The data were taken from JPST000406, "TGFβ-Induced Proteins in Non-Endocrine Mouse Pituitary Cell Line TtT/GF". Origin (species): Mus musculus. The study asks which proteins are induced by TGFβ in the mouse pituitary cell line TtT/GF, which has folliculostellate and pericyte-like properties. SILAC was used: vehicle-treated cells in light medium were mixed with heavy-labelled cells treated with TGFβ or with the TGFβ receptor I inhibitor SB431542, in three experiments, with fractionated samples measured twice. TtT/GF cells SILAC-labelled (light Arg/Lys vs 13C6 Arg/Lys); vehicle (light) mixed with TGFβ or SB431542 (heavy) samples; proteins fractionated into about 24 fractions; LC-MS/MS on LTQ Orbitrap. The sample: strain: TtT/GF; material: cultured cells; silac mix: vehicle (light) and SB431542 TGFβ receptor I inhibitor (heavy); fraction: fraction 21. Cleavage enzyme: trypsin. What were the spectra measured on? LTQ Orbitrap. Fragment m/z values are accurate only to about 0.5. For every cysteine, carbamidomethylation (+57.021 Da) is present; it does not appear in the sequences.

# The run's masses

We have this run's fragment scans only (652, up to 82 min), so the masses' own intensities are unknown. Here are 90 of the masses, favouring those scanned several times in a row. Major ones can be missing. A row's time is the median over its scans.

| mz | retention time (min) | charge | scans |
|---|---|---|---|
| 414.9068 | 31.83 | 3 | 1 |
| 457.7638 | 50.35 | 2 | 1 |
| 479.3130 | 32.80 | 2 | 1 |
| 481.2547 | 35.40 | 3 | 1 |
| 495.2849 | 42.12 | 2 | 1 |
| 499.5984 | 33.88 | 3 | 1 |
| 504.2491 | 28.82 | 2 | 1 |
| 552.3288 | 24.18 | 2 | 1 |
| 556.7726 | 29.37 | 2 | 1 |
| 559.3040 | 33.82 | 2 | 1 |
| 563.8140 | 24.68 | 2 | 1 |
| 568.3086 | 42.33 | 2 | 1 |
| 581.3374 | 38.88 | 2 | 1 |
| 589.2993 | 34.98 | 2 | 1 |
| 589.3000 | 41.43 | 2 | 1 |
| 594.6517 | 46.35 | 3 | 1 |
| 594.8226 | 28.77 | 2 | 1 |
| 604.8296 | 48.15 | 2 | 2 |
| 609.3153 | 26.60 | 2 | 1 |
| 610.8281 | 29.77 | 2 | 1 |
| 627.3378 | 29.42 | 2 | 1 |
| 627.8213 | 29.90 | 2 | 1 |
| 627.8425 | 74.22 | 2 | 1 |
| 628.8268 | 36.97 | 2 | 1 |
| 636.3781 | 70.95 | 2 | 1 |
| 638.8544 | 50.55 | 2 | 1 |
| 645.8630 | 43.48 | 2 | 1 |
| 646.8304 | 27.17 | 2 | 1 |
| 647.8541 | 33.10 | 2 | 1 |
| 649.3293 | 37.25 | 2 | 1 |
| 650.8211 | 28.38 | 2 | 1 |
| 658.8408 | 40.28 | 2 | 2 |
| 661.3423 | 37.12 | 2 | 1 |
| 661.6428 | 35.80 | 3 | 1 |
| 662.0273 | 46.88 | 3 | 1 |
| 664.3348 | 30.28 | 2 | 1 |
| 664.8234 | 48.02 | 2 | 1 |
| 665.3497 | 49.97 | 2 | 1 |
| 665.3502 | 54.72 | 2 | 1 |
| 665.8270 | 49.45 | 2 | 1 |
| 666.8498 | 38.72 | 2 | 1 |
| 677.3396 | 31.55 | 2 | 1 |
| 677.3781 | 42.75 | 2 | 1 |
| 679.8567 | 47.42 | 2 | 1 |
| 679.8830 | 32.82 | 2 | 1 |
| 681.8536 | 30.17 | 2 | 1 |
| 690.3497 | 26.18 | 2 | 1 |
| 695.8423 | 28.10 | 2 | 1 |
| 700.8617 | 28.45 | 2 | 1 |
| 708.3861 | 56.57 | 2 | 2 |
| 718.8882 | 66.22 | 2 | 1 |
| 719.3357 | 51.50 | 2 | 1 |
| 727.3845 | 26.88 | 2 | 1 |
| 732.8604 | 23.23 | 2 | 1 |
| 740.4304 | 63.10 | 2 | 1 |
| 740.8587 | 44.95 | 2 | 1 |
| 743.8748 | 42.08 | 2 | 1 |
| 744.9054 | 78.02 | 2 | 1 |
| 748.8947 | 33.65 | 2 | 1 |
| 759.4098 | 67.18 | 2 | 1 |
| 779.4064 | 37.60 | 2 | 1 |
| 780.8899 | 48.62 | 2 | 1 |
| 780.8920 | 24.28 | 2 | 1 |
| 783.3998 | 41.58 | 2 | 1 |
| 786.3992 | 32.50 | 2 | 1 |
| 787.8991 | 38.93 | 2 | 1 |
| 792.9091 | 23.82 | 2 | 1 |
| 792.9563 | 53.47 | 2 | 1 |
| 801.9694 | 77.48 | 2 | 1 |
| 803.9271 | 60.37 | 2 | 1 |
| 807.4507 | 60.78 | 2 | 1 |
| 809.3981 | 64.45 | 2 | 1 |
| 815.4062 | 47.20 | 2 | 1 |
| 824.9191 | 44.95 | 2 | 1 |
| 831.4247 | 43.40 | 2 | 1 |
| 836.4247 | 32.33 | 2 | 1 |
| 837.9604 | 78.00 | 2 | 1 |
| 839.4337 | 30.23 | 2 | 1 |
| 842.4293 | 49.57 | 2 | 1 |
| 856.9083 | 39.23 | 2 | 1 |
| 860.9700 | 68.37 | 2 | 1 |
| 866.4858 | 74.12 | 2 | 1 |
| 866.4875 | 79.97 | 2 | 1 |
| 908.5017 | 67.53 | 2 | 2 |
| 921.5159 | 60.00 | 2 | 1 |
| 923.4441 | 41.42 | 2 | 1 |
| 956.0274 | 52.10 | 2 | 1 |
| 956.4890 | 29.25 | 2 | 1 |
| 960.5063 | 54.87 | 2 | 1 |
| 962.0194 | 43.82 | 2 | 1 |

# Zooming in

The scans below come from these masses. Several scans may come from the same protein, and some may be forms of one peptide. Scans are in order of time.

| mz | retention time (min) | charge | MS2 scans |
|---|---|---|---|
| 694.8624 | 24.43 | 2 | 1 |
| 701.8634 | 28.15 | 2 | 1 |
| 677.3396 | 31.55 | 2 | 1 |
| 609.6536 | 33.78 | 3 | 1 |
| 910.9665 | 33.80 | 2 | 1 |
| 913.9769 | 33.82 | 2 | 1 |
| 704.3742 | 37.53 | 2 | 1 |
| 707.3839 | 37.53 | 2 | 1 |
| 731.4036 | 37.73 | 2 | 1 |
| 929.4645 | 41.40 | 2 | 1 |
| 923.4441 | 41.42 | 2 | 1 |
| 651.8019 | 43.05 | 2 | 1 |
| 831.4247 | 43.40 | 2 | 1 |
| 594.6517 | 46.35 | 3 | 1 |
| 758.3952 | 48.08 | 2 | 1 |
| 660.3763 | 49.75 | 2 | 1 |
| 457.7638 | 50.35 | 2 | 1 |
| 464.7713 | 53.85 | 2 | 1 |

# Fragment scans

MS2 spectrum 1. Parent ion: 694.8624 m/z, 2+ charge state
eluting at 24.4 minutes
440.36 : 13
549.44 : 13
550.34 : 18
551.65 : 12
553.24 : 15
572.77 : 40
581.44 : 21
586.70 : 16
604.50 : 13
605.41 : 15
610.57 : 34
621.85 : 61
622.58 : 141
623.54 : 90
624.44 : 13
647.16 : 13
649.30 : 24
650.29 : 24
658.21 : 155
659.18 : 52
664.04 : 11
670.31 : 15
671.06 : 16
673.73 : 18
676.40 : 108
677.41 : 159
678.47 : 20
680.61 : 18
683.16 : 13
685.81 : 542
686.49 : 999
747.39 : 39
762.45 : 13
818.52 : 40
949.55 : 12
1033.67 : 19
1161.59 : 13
Interpreted peaks:
| m/z | ion |
|---|---|
| 610.57 | y_5 |
| 747.39 | y_6 |
| 581.44 | y_10++ |
| 621.85 | y_11-H2O++ |
| 685.81 | precursor-H2O++ |
Best candidate: QVQSQAHGLQMR[+6.0201] (high)
Source protein: Structural maintenance of chromosomes protein 1A (Smc1a, Q9CU62)

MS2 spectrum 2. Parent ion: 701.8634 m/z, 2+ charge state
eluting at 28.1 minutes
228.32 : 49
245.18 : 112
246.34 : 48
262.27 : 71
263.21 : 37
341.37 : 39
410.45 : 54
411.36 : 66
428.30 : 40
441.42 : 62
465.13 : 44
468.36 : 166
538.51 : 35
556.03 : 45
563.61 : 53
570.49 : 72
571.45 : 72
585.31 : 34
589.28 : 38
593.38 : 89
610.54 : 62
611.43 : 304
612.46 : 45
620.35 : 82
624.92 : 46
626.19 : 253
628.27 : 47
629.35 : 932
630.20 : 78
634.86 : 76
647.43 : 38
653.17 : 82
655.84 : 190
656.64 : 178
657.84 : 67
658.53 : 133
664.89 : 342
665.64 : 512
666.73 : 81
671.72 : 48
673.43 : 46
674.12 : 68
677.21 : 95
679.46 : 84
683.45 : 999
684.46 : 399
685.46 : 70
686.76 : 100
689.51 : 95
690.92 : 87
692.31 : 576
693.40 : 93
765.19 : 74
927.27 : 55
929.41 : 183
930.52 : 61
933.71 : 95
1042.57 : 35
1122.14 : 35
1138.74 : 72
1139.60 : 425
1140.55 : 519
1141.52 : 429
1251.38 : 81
Interpreted peaks:
| m/z | ion |
|---|---|
| 589.28 | y_4 |
| 929.41 | y_8 |
| 1140.55 | y_10 |
| 634.86 | y_11++ |
| 628.27 | b_6 |
| 245.18 | b_2-H2O |
| 610.54 | b_6-H2O |
| 930.52 | y_8 isotope |
| 1141.52 | y_10 isotope |
Best candidate: K[+6.0201]QPNPGGELCYK[+6.0201] (high)
Source protein: Tubulin--tyrosine ligase-like protein 12 (Ttll12, Q3UDE2)

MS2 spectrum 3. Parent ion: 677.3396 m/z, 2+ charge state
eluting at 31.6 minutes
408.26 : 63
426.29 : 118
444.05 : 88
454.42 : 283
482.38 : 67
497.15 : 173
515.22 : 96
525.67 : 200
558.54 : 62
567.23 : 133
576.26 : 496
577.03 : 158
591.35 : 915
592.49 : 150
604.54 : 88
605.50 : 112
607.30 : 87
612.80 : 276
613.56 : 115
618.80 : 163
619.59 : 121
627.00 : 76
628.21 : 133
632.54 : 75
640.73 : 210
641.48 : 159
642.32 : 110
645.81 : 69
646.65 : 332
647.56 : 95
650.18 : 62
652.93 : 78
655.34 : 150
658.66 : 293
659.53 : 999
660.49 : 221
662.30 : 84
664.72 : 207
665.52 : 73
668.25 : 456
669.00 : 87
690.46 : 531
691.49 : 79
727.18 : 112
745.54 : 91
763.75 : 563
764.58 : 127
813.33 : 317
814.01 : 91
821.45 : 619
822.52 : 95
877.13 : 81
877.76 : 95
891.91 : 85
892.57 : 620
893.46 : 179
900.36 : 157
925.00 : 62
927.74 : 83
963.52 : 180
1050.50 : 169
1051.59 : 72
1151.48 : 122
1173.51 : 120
Interpreted peaks:
| m/z | ion |
|---|---|
| 454.42 | y_3 |
| 591.35 | y_4 |
| 690.46 | y_5 |
| 821.45 | y_6 |
| 892.57 | y_7 |
| 963.52 | y_8 |
| 482.38 | y_8++ |
| 1050.50 | y_9 |
| 1151.48 | y_10 |
| 576.26 | y_10++ |
| 627.00 | y_11++ |
| 900.36 | b_9 |
| 1173.51 | b_11 |
| 515.22 | b_6-H2O |
| 745.54 | b_8-H2O |
| 668.25 | precursor-H2O++ |
| 592.49 | y_4 isotope |
| 691.49 | y_5 isotope |
| 822.52 | y_6 isotope |
| 893.46 | y_7 isotope |
| 1051.59 | y_9 isotope |
Best candidate: TTTSAAMVHCLR[+6.0201] (high)
Source protein: Liver carboxylesterase 1 (Ces1, Q8VCC2)

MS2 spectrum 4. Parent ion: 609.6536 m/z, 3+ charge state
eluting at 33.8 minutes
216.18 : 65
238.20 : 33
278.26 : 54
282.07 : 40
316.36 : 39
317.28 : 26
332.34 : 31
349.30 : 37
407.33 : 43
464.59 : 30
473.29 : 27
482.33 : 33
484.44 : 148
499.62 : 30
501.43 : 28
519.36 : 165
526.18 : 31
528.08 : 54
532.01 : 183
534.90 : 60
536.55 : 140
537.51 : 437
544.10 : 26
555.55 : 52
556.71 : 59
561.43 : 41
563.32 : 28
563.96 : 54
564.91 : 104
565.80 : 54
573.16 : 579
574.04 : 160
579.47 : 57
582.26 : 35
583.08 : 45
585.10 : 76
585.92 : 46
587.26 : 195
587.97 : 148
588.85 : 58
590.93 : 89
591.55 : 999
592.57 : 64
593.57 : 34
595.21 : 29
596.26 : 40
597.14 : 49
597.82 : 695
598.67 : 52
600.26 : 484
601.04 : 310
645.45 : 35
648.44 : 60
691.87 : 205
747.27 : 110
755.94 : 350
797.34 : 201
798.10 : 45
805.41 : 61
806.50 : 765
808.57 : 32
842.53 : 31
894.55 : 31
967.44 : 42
Interpreted peaks:
| m/z | ion |
|---|---|
| 278.26 | y_2 |
| 967.44 | y_9 |
| 484.44 | y_9++ |
| 534.90 | y_10++ |
| 591.55 | y_11++ |
| 648.44 | y_12++ |
| 691.87 | y_13++ |
| 755.94 | y_14++ |
| 806.50 | y_15++ |
| 216.18 | b_2 |
| 645.45 | b_6 |
| 797.34 | y_15-H2O++ |
| 597.82 | b_12-H2O++ |
| 532.01 | b_5 or y_15-H2O+++ |
| 747.27 | y_14-H2O++ or y_14-NH3++ |
Best candidate: SQTQSLNTPGPTLSHPR[+6.0201] (high)
Source protein: Vinexin (Sorbs3, Q9R1Z8)

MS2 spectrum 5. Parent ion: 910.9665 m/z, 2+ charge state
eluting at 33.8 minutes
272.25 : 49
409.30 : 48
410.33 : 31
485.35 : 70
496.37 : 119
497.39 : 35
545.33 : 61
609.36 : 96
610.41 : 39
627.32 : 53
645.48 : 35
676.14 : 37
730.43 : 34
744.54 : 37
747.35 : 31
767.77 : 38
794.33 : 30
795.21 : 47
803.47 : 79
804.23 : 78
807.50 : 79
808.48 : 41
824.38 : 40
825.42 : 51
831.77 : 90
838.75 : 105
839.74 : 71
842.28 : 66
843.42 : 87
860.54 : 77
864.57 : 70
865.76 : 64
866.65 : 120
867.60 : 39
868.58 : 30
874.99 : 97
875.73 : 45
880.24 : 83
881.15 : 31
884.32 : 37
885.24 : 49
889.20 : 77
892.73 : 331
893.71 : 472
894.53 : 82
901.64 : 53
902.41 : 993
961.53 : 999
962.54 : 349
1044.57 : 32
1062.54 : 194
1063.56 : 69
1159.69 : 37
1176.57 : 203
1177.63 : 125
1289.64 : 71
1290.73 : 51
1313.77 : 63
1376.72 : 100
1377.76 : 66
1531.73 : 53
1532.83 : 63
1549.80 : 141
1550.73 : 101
Against scan 4, the neutral mass is about 6.02 Da lighter. Shifted by that mass, divided by the ion's charge: that scan's y_2 to 272.25, y_9 to 961.53, y_15++ to 803.47.
Interpreted peaks:
| m/z | ion |
|---|---|
| 272.25 | y_2 |
| 409.30 | y_3 |
| 496.37 | y_4 |
| 609.36 | y_5 |
| 807.50 | y_7 |
| 864.57 | y_8 |
| 961.53 | y_9 |
| 1062.54 | y_10 |
| 1176.57 | y_11 |
| 1289.64 | y_12 |
| 1376.72 | y_13 |
| 803.47 | y_15++ |
| 860.54 | b_8 |
| 1549.80 | b_15 |
| 1044.57 | y_10-H2O |
| 1159.69 | y_11-NH3 |
| 627.32 | b_6-H2O |
| 843.42 | b_8-NH3 |
| 1531.73 | b_15-H2O |
| 1532.83 | b_15-NH3 |
| 902.41 | precursor-H2O++ |
| 497.39 | y_4 isotope |
| 610.41 | y_5 isotope |
| 808.48 | y_7 isotope |
| 962.54 | y_9 isotope |
| 1063.56 | y_10 isotope |
| 1177.63 | y_11 isotope |
| 1290.73 | y_12 isotope |
| 1377.76 | y_13 isotope |
| 1550.73 | b_15 isotope |
Best candidate: SQTQSLNTPGPTLSHPR (high)
Source protein: Vinexin (Sorbs3, Q9R1Z8)

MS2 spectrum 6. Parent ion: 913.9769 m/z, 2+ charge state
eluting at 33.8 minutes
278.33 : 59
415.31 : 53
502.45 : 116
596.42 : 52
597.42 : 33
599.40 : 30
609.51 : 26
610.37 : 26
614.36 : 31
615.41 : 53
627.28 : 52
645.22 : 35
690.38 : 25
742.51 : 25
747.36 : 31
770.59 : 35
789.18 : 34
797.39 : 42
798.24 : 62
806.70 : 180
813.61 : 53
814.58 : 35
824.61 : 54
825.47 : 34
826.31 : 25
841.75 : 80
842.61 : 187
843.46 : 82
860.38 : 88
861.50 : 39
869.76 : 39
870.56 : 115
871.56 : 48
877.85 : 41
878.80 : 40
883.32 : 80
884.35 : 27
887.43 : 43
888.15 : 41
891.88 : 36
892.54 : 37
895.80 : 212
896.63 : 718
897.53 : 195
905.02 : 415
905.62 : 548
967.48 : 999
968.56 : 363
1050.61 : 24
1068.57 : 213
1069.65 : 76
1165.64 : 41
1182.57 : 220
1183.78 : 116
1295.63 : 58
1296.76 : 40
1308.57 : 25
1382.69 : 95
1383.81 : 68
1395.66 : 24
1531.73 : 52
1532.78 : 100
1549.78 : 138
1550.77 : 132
The same neutral mass as scan 4, in a different charge state and at about the same time. Shared peaks include that scan's b_6, y_9 and y_15++.
Interpreted peaks:
| m/z | ion |
|---|---|
| 415.31 | y_3 |
| 502.45 | y_4 |
| 615.41 | y_5 |
| 967.48 | y_9 |
| 1068.57 | y_10 |
| 1182.57 | y_11 |
| 1295.63 | y_12 |
| 1382.69 | y_13 |
| 806.70 | y_15++ |
| 645.22 | b_6 |
| 860.38 | b_8 |
| 1549.78 | b_15 |
| 1050.61 | y_10-H2O |
| 1165.64 | y_11-NH3 |
| 627.28 | b_6-H2O |
| 1308.57 | b_13-NH3 |
| 1395.66 | b_14-NH3 |
| 1531.73 | b_15-H2O |
| 1532.78 | b_15-NH3 |
| 870.56 | y_8 or y_16++ |
| 905.02 | precursor-H2O++ |
| 861.50 | b_8 isotope |
| 968.56 | y_9 isotope |
| 1069.65 | y_10 isotope |
| 1296.76 | y_12 isotope |
| 1383.81 | y_13 isotope |
| 1550.77 | b_15 isotope |
Best candidate: SQTQSLNTPGPTLSHPR[+6.0201] (high)
Source protein: Vinexin (Sorbs3, Q9R1Z8)

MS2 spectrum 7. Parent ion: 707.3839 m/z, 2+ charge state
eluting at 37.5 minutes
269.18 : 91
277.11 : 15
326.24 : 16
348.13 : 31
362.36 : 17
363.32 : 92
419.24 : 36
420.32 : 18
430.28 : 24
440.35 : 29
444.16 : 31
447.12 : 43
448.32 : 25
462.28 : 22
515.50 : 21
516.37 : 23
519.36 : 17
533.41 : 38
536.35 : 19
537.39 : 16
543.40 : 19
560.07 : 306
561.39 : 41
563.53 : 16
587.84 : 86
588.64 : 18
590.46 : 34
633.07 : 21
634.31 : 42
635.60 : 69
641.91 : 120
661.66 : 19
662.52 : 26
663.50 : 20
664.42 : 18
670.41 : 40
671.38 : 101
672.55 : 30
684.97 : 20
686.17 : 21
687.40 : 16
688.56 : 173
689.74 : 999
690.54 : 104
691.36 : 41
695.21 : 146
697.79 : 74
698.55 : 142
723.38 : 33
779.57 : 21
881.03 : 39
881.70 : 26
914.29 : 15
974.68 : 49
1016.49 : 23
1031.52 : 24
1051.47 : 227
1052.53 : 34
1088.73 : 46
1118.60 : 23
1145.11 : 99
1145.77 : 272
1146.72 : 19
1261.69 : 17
Interpreted peaks:
| m/z | ion |
|---|---|
| 363.32 | y_3 |
| 462.28 | y_4 |
| 590.46 | y_6 |
| 974.68 | y_10 |
| 516.37 | y_11++ |
| 1088.73 | y_12 |
| 1145.77 | y_13 |
| 641.91 | y_14++ |
| 269.18 | b_2 |
| 326.24 | b_3 |
| 440.35 | b_5 |
| 723.38 | b_8 |
| 1051.47 | b_12 |
| 1261.69 | b_14 |
| 698.55 | precursor-H2O++ |
| 1052.53 | b_12 isotope |
| 1146.72 | y_13 isotope |
Best candidate: MHGGGPSVTAGVPLK[+6.0201] (high)
Source protein: Monofunctional C1-tetrahydrofolate synthase, mitochondrial (Mthfd1l, Q3V3R1)

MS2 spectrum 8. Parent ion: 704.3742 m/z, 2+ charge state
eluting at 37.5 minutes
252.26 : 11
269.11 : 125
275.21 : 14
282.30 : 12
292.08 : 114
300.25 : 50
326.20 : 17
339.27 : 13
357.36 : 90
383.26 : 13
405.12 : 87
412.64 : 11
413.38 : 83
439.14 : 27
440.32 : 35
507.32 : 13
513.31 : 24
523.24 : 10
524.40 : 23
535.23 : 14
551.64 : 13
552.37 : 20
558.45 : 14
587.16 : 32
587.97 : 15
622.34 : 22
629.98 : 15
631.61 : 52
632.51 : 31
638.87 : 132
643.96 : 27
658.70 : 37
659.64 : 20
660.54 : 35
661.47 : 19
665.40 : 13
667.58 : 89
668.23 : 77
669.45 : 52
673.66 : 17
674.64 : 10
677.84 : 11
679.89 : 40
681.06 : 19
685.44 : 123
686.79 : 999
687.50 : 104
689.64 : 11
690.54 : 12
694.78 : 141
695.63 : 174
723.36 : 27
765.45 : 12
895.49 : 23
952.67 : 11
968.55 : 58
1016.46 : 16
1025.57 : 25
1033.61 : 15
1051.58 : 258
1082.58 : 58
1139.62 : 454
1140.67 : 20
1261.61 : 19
Compared with scan 7, the neutral mass is about 6.02 Da lighter. Shared peaks include scan 7's b_2, b_5, b_8, b_12 and b_14. Moved by the same mass, divided by the ion's charge: that scan's y_3 to 357.36, y_10 to 968.55, y_12 to 1082.58, y_13 to 1139.62, y_14++ to 638.87.
Interpreted peaks:
| m/z | ion |
|---|---|
| 357.36 | y_3 |
| 513.31 | y_5 |
| 685.44 | y_7 |
| 968.55 | y_10 |
| 1025.57 | y_11 |
| 1082.58 | y_12 |
| 1139.62 | y_13 |
| 638.87 | y_14++ |
| 269.11 | b_2 |
| 440.32 | b_5 |
| 723.36 | b_8 |
| 895.49 | b_10 |
| 1051.58 | b_12 |
| 1261.61 | b_14 |
| 695.63 | precursor-H2O++ |
| 1140.67 | y_13 isotope |
Best candidate: MHGGGPSVTAGVPLK (high)
Source protein: Monofunctional C1-tetrahydrofolate synthase, mitochondrial (Mthfd1l, Q3V3R1)

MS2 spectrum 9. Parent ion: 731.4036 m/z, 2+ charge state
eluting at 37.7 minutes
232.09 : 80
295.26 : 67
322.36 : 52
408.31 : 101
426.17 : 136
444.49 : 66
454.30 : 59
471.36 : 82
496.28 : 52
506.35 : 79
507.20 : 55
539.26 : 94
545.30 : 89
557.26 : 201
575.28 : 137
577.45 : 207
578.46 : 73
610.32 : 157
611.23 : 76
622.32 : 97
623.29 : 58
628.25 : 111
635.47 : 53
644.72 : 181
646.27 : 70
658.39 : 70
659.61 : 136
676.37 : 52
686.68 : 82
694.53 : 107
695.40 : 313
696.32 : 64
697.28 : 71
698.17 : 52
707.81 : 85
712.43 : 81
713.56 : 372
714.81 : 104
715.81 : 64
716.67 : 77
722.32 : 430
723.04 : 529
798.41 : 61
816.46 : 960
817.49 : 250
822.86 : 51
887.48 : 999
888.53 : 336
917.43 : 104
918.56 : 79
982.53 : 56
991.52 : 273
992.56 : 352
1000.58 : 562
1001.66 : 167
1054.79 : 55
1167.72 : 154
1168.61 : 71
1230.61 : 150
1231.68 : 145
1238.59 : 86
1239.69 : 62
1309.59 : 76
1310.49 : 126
Interpreted peaks:
| m/z | ion |
|---|---|
| 295.26 | y_3 |
| 408.31 | y_4 |
| 545.30 | y_5 |
| 816.46 | y_8 |
| 887.48 | y_9 |
| 444.49 | y_9++ |
| 1000.58 | y_10 |
| 575.28 | b_6 |
| 646.27 | b_7 |
| 917.43 | b_10 |
| 1167.72 | b_12 |
| 1238.59 | b_13 |
| 1309.59 | b_14 |
| 712.43 | y_7-NH3 |
| 798.41 | y_8-H2O |
| 982.53 | y_10-H2O |
| 635.47 | y_13-H2O++ |
| 557.26 | b_6-H2O |
| 628.25 | b_7-H2O |
| 722.32 | precursor-H2O++ |
| 817.49 | y_8 isotope |
| 888.53 | y_9 isotope |
| 918.56 | b_10 isotope |
| 1001.66 | y_10 isotope |
| 1168.61 | b_12 isotope |
| 1239.69 | b_13 isotope |
Best candidate: SSSSLLASPSHIAAK[+6.0201] (high)
Source protein: Extended synaptotagmin-2 (Esyt2, Q3TZZ7)

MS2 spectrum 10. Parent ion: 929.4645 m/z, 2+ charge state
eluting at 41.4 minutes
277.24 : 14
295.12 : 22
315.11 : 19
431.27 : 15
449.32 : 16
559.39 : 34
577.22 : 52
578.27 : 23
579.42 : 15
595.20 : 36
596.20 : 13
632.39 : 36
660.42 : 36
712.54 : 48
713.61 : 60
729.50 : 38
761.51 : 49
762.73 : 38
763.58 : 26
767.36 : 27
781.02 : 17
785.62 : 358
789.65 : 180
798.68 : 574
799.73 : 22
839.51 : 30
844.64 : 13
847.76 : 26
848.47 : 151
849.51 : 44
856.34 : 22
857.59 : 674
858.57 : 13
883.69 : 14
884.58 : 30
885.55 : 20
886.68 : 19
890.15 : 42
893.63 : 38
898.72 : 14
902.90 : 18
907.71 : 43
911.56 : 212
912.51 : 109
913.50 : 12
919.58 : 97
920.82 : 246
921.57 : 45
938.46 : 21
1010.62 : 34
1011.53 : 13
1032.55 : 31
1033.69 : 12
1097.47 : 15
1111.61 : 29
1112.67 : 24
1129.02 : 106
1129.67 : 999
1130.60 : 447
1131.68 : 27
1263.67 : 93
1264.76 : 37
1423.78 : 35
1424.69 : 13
Interpreted peaks:
| m/z | ion |
|---|---|
| 431.27 | y_3 |
| 559.39 | y_4 |
| 660.42 | y_5 |
| 761.51 | y_6 |
| 848.47 | y_7 |
| 919.58 | y_8 |
| 1032.55 | y_9 |
| 1129.67 | y_10 |
| 1263.67 | y_11 |
| 632.39 | y_11++ |
| 1423.78 | y_12 |
| 798.68 | y_14++ |
| 595.20 | b_5 |
| 729.50 | b_6 |
| 1010.62 | b_9 |
| 839.51 | b_15++ |
| 1111.61 | y_10-H2O |
| 789.65 | y_14-H2O++ |
| 577.22 | b_5-H2O |
| 911.56 | a_8 |
| 920.82 | precursor-H2O++ |
| 596.20 | b_5 isotope |
| 849.51 | y_7 isotope |
| 1011.53 | b_9 isotope |
| 1033.69 | y_9 isotope |
| 1130.60 | y_10 isotope |
| 1264.76 | y_11 isotope |
| 1424.69 | y_12 isotope |
Best candidate: FDATCK[+6.0201]PLASTTQYSR[+6.0201] (high)
Source protein: Myoferlin (Myof, Q69ZN7)

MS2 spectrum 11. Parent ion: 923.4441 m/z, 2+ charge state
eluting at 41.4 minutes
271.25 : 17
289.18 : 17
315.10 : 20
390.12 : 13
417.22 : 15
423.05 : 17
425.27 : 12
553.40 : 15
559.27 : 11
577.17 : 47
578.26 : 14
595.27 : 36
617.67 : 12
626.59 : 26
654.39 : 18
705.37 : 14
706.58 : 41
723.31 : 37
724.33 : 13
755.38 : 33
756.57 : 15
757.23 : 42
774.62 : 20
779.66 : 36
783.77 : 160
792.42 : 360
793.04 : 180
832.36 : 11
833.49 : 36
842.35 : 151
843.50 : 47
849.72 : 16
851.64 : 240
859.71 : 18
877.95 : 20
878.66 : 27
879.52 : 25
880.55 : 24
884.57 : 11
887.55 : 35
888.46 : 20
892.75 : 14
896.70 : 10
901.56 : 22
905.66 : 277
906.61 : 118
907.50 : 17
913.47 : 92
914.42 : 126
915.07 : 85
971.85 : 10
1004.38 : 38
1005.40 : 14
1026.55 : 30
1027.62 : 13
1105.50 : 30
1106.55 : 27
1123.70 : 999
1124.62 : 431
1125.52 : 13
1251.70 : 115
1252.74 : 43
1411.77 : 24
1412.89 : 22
Compared with scan 10, the neutral mass is about 12.04 Da lighter. The peaks in common include scan 10's b_5. Moved by the same mass, divided by the ion's charge: scan 10's y_11 to 1251.70, y_11++ to 626.59, y_12 to 1411.77.
Interpreted peaks:
| m/z | ion |
|---|---|
| 425.27 | y_3 |
| 654.39 | y_5 |
| 755.38 | y_6 |
| 842.35 | y_7 |
| 913.47 | y_8 |
| 1026.55 | y_9 |
| 1123.70 | y_10 |
| 1251.70 | y_11 |
| 626.59 | y_11++ |
| 1411.77 | y_12 |
| 706.58 | y_12++ |
| 595.27 | b_5 |
| 723.31 | b_6 |
| 1004.38 | b_9 |
| 1105.50 | y_10-H2O |
| 577.17 | b_5-H2O |
| 792.42 | y_14++ or a_7 |
| 914.42 | precursor-H2O++ |
| 578.26 | b_5-H2O isotope |
| 724.33 | b_6 isotope |
| 756.57 | y_6 isotope |
| 843.50 | y_7 isotope |
| 1005.40 | b_9 isotope |
| 1027.62 | y_9 isotope |
| 1124.62 | y_10 isotope |
| 1252.74 | y_11 isotope |
| 1412.89 | y_12 isotope |
Best candidate: FDATCKPLASTTQYSR (high)
Source protein: Myoferlin (Myof, Q69ZN7)

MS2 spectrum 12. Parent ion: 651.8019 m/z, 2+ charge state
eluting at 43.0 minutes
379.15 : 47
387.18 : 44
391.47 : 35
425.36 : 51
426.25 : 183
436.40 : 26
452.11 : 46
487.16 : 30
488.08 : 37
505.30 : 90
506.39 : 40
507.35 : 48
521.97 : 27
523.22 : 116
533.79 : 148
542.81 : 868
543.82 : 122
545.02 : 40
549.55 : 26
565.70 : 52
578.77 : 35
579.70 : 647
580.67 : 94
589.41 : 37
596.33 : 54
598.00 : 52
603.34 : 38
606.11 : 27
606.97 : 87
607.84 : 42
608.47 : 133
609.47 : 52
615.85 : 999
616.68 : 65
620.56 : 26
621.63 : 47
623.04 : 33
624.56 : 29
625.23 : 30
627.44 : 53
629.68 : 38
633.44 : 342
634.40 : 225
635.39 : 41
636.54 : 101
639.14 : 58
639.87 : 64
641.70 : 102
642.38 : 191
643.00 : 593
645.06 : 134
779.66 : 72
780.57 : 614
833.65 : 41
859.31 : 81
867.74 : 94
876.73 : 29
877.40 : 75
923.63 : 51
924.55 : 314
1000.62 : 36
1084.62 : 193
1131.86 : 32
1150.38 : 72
Interpreted peaks:
| m/z | ion |
|---|---|
| 426.25 | y_3 |
| 596.33 | y_5 |
| 780.57 | y_7 |
| 924.55 | y_9 |
| 1084.62 | y_10 |
| 542.81 | y_10++ |
| 608.47 | y_11++ |
| 379.15 | b_3 |
| 523.22 | b_5 |
| 877.40 | b_9 |
| 533.79 | y_10-H2O++ |
| 505.30 | b_5-H2O |
| 859.31 | b_9-H2O |
| 643.00 | precursor-H2O++ |
| 506.39 | b_5-H2O isotope |
Best candidate: SMCGSPSGICLK[+6.0201] (high)
Source protein: Integrin alpha-6 (Itga6, Q61739)

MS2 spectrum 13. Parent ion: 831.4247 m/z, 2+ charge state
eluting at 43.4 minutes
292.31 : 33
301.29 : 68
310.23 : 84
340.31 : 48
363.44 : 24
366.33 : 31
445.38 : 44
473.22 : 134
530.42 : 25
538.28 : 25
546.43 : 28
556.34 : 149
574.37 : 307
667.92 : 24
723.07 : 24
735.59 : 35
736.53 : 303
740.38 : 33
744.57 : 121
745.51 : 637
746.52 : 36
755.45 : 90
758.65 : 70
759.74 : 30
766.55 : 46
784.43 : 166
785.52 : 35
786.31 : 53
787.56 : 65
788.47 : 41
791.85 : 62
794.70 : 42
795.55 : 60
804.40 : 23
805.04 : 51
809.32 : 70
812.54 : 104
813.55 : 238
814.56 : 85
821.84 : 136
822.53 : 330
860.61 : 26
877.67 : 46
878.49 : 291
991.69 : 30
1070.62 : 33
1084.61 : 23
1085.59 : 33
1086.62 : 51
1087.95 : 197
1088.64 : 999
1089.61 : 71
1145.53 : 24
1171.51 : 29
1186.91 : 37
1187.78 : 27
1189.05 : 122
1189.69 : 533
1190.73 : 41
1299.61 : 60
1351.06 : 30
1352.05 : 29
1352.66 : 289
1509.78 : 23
Interpreted peaks:
| m/z | ion |
|---|---|
| 363.44 | y_3 |
| 878.49 | y_8 |
| 991.69 | y_9 |
| 1088.64 | y_10 |
| 1189.69 | y_11 |
| 1352.66 | y_12 |
| 745.51 | y_13++ |
| 310.23 | b_3 |
| 473.22 | b_4 |
| 574.37 | b_5 |
| 784.43 | b_7 |
| 1299.61 | b_12 |
| 1509.78 | b_14 |
| 755.45 | b_14++ |
| 860.61 | y_8-H2O |
| 736.53 | y_13-H2O++ |
| 292.31 | b_3-H2O |
| 556.34 | b_5-H2O |
| 766.55 | b_7-H2O |
| 445.38 | a_4 |
| 822.53 | precursor-H2O++ |
| 785.52 | b_7 isotope |
| 1089.61 | y_10 isotope |
| 1190.73 | y_11 isotope |
Best candidate: TAHYTPLPCGSNPLK[+6.0201] (high)
Source protein: H/ACA ribonucleoprotein complex subunit DKC1 (Dkc1, Q9ESX5)

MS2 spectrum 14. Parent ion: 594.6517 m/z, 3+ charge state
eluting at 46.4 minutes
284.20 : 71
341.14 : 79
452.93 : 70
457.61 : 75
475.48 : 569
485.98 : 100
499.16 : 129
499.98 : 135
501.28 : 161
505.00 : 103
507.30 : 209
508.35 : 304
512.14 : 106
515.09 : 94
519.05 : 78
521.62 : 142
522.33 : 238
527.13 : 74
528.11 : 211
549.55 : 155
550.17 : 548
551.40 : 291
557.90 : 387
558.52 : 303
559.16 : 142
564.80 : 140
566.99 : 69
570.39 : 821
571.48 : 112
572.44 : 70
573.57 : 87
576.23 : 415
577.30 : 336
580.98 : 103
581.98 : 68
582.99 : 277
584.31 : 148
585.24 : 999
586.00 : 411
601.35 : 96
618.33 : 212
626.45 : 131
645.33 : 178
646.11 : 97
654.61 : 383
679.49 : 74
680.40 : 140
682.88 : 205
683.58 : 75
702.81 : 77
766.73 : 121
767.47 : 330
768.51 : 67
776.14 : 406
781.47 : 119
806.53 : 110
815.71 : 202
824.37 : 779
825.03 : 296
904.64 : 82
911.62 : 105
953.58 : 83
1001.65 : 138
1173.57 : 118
Interpreted peaks:
| m/z | ion |
|---|---|
| 475.48 | y_4 |
| 767.47 | y_6 |
| 904.64 | y_7 |
| 452.93 | y_7++ |
| 1001.65 | y_8 |
| 501.28 | y_8++ |
| 582.99 | y_9++ |
| 626.45 | y_10++ |
| 682.88 | y_11++ |
| 776.14 | y_12++ |
| 824.37 | y_13++ |
| 550.17 | y_13+++ |
| 618.33 | b_5 |
| 781.47 | b_6 |
| 508.35 | b_8++ |
| 654.61 | b_10++ |
| 702.81 | b_11++ |
| 601.35 | b_5-NH3 |
| 580.98 | b_9-H2O++ |
| 645.33 | b_10-H2O++ |
| 806.53 | b_13-H2O++ |
| 815.71 | b_13++ or y_13-H2O++ |
| 768.51 | y_6 isotope |
Best candidate: K[+6.0201]PWLSYPHYEPPQK[+6.0201] (high)
Source protein: Prenylcysteine oxidase 1 (Pcyox1, Q9CQF9)

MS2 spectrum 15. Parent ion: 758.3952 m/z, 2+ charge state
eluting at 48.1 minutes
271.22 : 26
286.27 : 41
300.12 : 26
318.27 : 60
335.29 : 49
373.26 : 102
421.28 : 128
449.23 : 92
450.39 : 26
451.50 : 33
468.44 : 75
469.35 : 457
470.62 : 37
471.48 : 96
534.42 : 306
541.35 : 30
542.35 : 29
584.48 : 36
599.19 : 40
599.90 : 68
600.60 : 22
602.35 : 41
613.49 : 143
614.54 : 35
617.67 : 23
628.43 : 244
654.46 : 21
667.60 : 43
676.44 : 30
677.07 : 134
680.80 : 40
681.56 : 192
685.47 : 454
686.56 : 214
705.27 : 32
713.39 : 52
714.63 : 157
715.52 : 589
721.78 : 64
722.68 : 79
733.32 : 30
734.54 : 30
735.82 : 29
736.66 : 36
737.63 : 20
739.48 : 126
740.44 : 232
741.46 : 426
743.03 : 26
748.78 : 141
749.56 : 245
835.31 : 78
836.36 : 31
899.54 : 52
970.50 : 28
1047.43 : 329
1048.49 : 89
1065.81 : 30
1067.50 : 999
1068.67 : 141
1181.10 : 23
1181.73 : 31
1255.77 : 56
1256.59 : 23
Interpreted peaks:
| m/z | ion |
|---|---|
| 335.29 | y_3 |
| 469.35 | y_4 |
| 584.48 | y_5 |
| 681.56 | y_6 |
| 899.54 | y_8 |
| 970.50 | y_9 |
| 1067.50 | y_10 |
| 534.42 | y_10++ |
| 599.90 | y_11++ |
| 1255.77 | y_12 |
| 628.43 | y_12++ |
| 677.07 | y_13++ |
| 449.23 | b_4 |
| 835.31 | b_8 |
| 1047.43 | b_10 |
| 734.54 | y_7-H2O |
| 300.12 | b_3-H2O |
| 599.19 | b_6-H2O |
| 421.28 | a_4 |
| 749.56 | precursor-H2O++ |
| 836.36 | b_8 isotope |
| 1048.49 | b_10 isotope |
| 1068.67 | y_10 isotope |
| 1256.59 | y_12 isotope |
Best candidate: YPGMPAFAPDK[+6.0201]PGR[+6.0201] (high)
Source protein: Serum paraoxonase/lactonase 3 (Pon3, Q62087)

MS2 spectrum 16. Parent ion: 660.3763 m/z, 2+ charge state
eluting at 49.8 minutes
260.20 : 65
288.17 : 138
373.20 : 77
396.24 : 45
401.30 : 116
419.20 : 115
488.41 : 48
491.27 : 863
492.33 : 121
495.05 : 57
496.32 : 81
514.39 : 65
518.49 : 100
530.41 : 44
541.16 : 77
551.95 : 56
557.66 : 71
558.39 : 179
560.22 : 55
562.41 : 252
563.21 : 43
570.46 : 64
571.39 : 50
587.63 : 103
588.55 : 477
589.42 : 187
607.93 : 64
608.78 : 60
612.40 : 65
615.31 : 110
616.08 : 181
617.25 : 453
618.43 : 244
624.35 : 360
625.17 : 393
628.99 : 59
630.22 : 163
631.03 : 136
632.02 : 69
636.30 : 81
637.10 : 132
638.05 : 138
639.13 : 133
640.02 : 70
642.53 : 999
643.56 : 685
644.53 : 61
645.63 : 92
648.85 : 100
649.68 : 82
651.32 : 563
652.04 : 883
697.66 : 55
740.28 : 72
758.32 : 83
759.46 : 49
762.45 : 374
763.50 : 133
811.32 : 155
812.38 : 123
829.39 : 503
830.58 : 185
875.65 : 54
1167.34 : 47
Interpreted peaks:
| m/z | ion |
|---|---|
| 491.27 | y_4 |
| 562.41 | y_5 |
| 762.45 | y_7 |
| 875.65 | y_8 |
| 558.39 | b_5 |
| 758.32 | b_7 |
| 829.39 | b_8 |
| 541.16 | b_5-NH3 |
| 740.28 | b_7-H2O |
| 811.32 | b_8-H2O |
| 651.32 | precursor-H2O++ |
| 492.33 | y_4 isotope |
| 759.46 | b_7 isotope |
| 763.50 | y_7 isotope |
| 830.58 | b_8 isotope |
Best candidate: MGQQISLAPIQK[+6.0201] (high)
Source protein: CDK-activating kinase assembly factor MAT1 (Mnat1, P51949)

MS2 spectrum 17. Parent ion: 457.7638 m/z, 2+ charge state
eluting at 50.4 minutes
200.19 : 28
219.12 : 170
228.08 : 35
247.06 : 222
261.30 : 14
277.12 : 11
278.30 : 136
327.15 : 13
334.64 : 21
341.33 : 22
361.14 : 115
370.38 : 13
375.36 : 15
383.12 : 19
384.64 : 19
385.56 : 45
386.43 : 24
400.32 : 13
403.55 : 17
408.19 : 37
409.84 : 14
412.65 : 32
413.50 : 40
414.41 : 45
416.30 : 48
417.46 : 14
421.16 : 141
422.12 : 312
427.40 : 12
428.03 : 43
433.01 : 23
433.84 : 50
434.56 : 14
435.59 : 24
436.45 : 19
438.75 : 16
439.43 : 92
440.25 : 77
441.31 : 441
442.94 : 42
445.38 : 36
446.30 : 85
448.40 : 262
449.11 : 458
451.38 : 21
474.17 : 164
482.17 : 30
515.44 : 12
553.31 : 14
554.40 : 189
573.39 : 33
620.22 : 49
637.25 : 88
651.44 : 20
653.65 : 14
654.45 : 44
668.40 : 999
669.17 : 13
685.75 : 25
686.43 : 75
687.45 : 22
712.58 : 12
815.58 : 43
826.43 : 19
Interpreted peaks:
| m/z | ion |
|---|---|
| 278.30 | y_2 |
| 441.31 | y_3 |
| 554.40 | y_4 |
| 668.40 | y_5 |
| 815.58 | y_6 |
| 247.06 | b_2 |
| 361.14 | b_3 |
| 474.17 | b_4 |
| 637.25 | b_5 |
| 620.22 | b_5-NH3 |
| 219.12 | a_2 |
| 446.30 | a_4 |
| 449.11 | precursor-H2O++ |
Best candidate: VFNLYPR[+6.0201] (high)
Source protein: Dihydropyrimidinase-related protein 2 (Dpysl2, O08553)

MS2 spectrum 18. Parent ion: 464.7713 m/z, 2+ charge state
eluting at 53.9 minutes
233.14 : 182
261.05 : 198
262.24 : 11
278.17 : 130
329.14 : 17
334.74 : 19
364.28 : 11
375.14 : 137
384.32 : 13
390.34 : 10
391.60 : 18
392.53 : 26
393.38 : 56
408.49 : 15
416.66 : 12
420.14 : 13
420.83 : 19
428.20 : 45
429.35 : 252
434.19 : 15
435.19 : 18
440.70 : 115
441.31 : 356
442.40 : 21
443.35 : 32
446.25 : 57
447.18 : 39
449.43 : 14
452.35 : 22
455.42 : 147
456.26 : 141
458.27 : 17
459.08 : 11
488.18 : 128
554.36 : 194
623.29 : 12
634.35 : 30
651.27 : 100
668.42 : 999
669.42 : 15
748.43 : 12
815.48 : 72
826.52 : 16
Interpreted peaks:
| m/z | ion |
|---|---|
| 278.17 | y_2 |
| 441.31 | y_3 |
| 554.36 | y_4 |
| 668.42 | y_5 |
| 815.48 | y_6 |
| 261.05 | b_2 |
| 375.14 | b_3 |
| 488.18 | b_4 |
| 651.27 | b_5 |
| 634.35 | b_5-NH3 |
| 233.14 | a_2 |
| 442.40 | y_3 isotope |
| 669.42 | y_5 isotope |
Best candidate: IFNLYPR[+6.0201] (high)
Source protein: Dihydropyrimidinase-related protein 3 (Dpysl3, Q62188) (or a close relative)

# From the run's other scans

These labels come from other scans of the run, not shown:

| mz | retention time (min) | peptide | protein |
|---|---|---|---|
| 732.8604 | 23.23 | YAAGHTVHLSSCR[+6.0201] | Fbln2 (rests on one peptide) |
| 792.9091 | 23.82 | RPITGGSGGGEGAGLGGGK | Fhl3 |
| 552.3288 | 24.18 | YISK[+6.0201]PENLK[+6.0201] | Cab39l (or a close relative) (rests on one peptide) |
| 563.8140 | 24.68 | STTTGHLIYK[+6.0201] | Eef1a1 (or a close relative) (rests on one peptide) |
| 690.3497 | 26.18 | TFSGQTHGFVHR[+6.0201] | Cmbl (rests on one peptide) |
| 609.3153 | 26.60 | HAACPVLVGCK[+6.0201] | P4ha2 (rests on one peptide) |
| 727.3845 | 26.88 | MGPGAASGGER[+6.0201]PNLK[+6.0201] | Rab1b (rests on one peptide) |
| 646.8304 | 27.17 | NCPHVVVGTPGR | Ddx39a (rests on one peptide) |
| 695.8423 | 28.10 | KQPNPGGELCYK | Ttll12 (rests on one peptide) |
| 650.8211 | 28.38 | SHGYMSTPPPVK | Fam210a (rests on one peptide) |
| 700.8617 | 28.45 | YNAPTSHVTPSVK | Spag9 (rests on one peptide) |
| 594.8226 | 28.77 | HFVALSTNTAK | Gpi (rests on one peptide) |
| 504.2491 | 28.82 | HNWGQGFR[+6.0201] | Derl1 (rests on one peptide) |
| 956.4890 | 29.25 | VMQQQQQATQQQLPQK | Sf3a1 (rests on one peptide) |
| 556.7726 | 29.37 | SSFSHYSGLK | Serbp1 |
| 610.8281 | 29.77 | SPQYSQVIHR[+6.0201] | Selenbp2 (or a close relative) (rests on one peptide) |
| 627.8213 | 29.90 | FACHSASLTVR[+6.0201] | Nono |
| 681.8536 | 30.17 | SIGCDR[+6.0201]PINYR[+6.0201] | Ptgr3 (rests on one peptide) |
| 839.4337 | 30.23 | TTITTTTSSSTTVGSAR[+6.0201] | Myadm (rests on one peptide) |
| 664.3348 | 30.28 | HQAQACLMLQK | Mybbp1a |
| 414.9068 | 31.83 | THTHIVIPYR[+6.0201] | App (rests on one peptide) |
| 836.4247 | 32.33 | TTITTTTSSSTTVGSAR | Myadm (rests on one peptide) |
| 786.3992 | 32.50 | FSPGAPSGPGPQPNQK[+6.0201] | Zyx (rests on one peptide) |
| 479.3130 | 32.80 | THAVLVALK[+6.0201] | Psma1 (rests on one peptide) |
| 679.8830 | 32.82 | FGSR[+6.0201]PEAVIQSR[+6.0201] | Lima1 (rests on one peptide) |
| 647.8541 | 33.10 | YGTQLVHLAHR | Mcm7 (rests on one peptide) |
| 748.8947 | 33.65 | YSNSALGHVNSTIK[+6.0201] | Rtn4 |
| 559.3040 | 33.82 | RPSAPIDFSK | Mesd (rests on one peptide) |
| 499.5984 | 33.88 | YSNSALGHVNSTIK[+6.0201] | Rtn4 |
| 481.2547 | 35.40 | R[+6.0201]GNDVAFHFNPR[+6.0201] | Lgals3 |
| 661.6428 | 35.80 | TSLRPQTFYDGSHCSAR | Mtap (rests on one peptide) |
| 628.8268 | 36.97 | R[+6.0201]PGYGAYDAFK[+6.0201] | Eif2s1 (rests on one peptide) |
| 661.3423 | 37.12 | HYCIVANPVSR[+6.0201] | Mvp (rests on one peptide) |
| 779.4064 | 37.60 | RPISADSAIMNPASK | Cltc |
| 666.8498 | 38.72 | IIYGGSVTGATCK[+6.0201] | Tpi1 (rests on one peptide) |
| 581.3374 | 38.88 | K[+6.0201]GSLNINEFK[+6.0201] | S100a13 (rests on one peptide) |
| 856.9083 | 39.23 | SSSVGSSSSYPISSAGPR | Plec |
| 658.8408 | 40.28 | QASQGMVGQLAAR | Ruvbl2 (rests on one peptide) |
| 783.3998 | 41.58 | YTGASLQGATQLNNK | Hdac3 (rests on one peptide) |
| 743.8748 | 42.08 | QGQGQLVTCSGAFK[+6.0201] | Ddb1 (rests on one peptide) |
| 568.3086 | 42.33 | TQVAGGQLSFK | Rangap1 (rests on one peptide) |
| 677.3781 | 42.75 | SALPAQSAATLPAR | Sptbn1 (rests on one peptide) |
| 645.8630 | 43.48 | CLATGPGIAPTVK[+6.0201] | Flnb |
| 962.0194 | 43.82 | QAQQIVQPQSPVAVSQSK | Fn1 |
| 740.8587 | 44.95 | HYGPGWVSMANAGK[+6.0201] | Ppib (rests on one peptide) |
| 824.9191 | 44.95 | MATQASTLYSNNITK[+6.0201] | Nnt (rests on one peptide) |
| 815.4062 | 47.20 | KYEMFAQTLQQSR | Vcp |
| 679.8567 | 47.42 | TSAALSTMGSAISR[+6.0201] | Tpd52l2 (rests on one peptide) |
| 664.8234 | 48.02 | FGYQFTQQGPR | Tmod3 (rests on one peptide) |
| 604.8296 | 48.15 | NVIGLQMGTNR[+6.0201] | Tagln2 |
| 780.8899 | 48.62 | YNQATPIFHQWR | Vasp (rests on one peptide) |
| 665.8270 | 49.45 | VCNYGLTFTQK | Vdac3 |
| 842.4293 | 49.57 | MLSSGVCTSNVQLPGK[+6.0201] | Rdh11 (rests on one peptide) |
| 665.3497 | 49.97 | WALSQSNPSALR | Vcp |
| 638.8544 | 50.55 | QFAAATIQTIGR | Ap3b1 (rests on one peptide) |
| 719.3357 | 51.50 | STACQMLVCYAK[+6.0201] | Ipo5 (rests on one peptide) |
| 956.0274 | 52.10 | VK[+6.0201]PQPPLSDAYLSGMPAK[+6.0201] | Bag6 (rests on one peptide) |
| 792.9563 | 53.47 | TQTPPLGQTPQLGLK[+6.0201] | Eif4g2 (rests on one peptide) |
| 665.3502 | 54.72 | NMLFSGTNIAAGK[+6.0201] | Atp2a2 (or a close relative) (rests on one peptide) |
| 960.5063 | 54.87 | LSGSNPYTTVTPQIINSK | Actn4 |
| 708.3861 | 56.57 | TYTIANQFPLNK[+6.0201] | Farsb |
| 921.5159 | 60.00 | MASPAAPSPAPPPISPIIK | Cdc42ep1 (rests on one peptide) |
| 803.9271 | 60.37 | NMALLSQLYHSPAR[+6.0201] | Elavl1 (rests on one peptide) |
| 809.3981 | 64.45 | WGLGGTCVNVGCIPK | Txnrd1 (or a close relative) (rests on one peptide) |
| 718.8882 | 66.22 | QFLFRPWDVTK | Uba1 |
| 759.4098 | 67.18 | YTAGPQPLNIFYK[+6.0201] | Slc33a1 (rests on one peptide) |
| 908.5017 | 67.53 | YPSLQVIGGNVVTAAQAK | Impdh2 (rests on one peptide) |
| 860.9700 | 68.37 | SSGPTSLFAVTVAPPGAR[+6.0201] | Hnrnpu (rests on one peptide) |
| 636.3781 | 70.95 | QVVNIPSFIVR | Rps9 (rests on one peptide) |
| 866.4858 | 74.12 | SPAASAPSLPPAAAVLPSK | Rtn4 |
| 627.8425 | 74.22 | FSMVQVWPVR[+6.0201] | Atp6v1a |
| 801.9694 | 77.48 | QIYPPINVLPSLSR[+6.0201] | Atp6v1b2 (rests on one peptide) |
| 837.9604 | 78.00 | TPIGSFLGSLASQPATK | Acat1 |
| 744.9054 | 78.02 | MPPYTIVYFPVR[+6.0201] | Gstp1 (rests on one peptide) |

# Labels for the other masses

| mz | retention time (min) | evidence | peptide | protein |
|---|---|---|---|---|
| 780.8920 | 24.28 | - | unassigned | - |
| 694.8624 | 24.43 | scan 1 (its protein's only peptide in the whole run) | QVQSQAHGLQMR[+6.0201] | Smc1a (rests on one peptide) |
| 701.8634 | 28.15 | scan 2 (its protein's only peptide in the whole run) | K[+6.0201]QPNPGGELCYK[+6.0201] | Ttll12 (rests on one peptide) |
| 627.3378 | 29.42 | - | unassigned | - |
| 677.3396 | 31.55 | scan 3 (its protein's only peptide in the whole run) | TTTSAAMVHCLR[+6.0201] | Ces1 (rests on one peptide) |
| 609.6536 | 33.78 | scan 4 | SQTQSLNTPGPTLSHPR[+6.0201] | Sorbs3 |
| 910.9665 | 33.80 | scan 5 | SQTQSLNTPGPTLSHPR | Sorbs3 |
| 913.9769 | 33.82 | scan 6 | SQTQSLNTPGPTLSHPR[+6.0201] | Sorbs3 |
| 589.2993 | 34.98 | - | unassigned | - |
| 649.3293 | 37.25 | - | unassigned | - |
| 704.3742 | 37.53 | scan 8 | MHGGGPSVTAGVPLK | Mthfd1l |
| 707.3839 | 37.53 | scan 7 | MHGGGPSVTAGVPLK[+6.0201] | Mthfd1l |
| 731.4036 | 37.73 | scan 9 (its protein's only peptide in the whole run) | SSSSLLASPSHIAAK[+6.0201] | Esyt2 (rests on one peptide) |
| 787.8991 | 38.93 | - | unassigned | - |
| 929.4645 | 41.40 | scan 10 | FDATCK[+6.0201]PLASTTQYSR[+6.0201] | Myof |
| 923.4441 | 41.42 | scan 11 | FDATCKPLASTTQYSR | Myof |
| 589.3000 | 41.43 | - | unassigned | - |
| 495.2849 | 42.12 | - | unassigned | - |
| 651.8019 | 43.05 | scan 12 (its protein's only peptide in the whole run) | SMCGSPSGICLK[+6.0201] | Itga6 (rests on one peptide) |
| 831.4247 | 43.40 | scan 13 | TAHYTPLPCGSNPLK[+6.0201] | Dkc1 |
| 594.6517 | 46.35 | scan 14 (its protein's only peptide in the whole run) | K[+6.0201]PWLSYPHYEPPQK[+6.0201] | Pcyox1 (rests on one peptide) |
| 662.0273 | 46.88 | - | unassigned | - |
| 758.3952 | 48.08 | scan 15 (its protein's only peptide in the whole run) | YPGMPAFAPDK[+6.0201]PGR[+6.0201] | Pon3 (rests on one peptide) |
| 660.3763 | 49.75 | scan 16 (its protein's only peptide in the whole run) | MGQQISLAPIQK[+6.0201] | Mnat1 (rests on one peptide) |
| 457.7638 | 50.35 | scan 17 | VFNLYPR[+6.0201] | Dpysl2 |
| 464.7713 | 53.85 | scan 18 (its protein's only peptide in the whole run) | IFNLYPR[+6.0201] | Dpysl3 (or a close relative) (rests on one peptide) |
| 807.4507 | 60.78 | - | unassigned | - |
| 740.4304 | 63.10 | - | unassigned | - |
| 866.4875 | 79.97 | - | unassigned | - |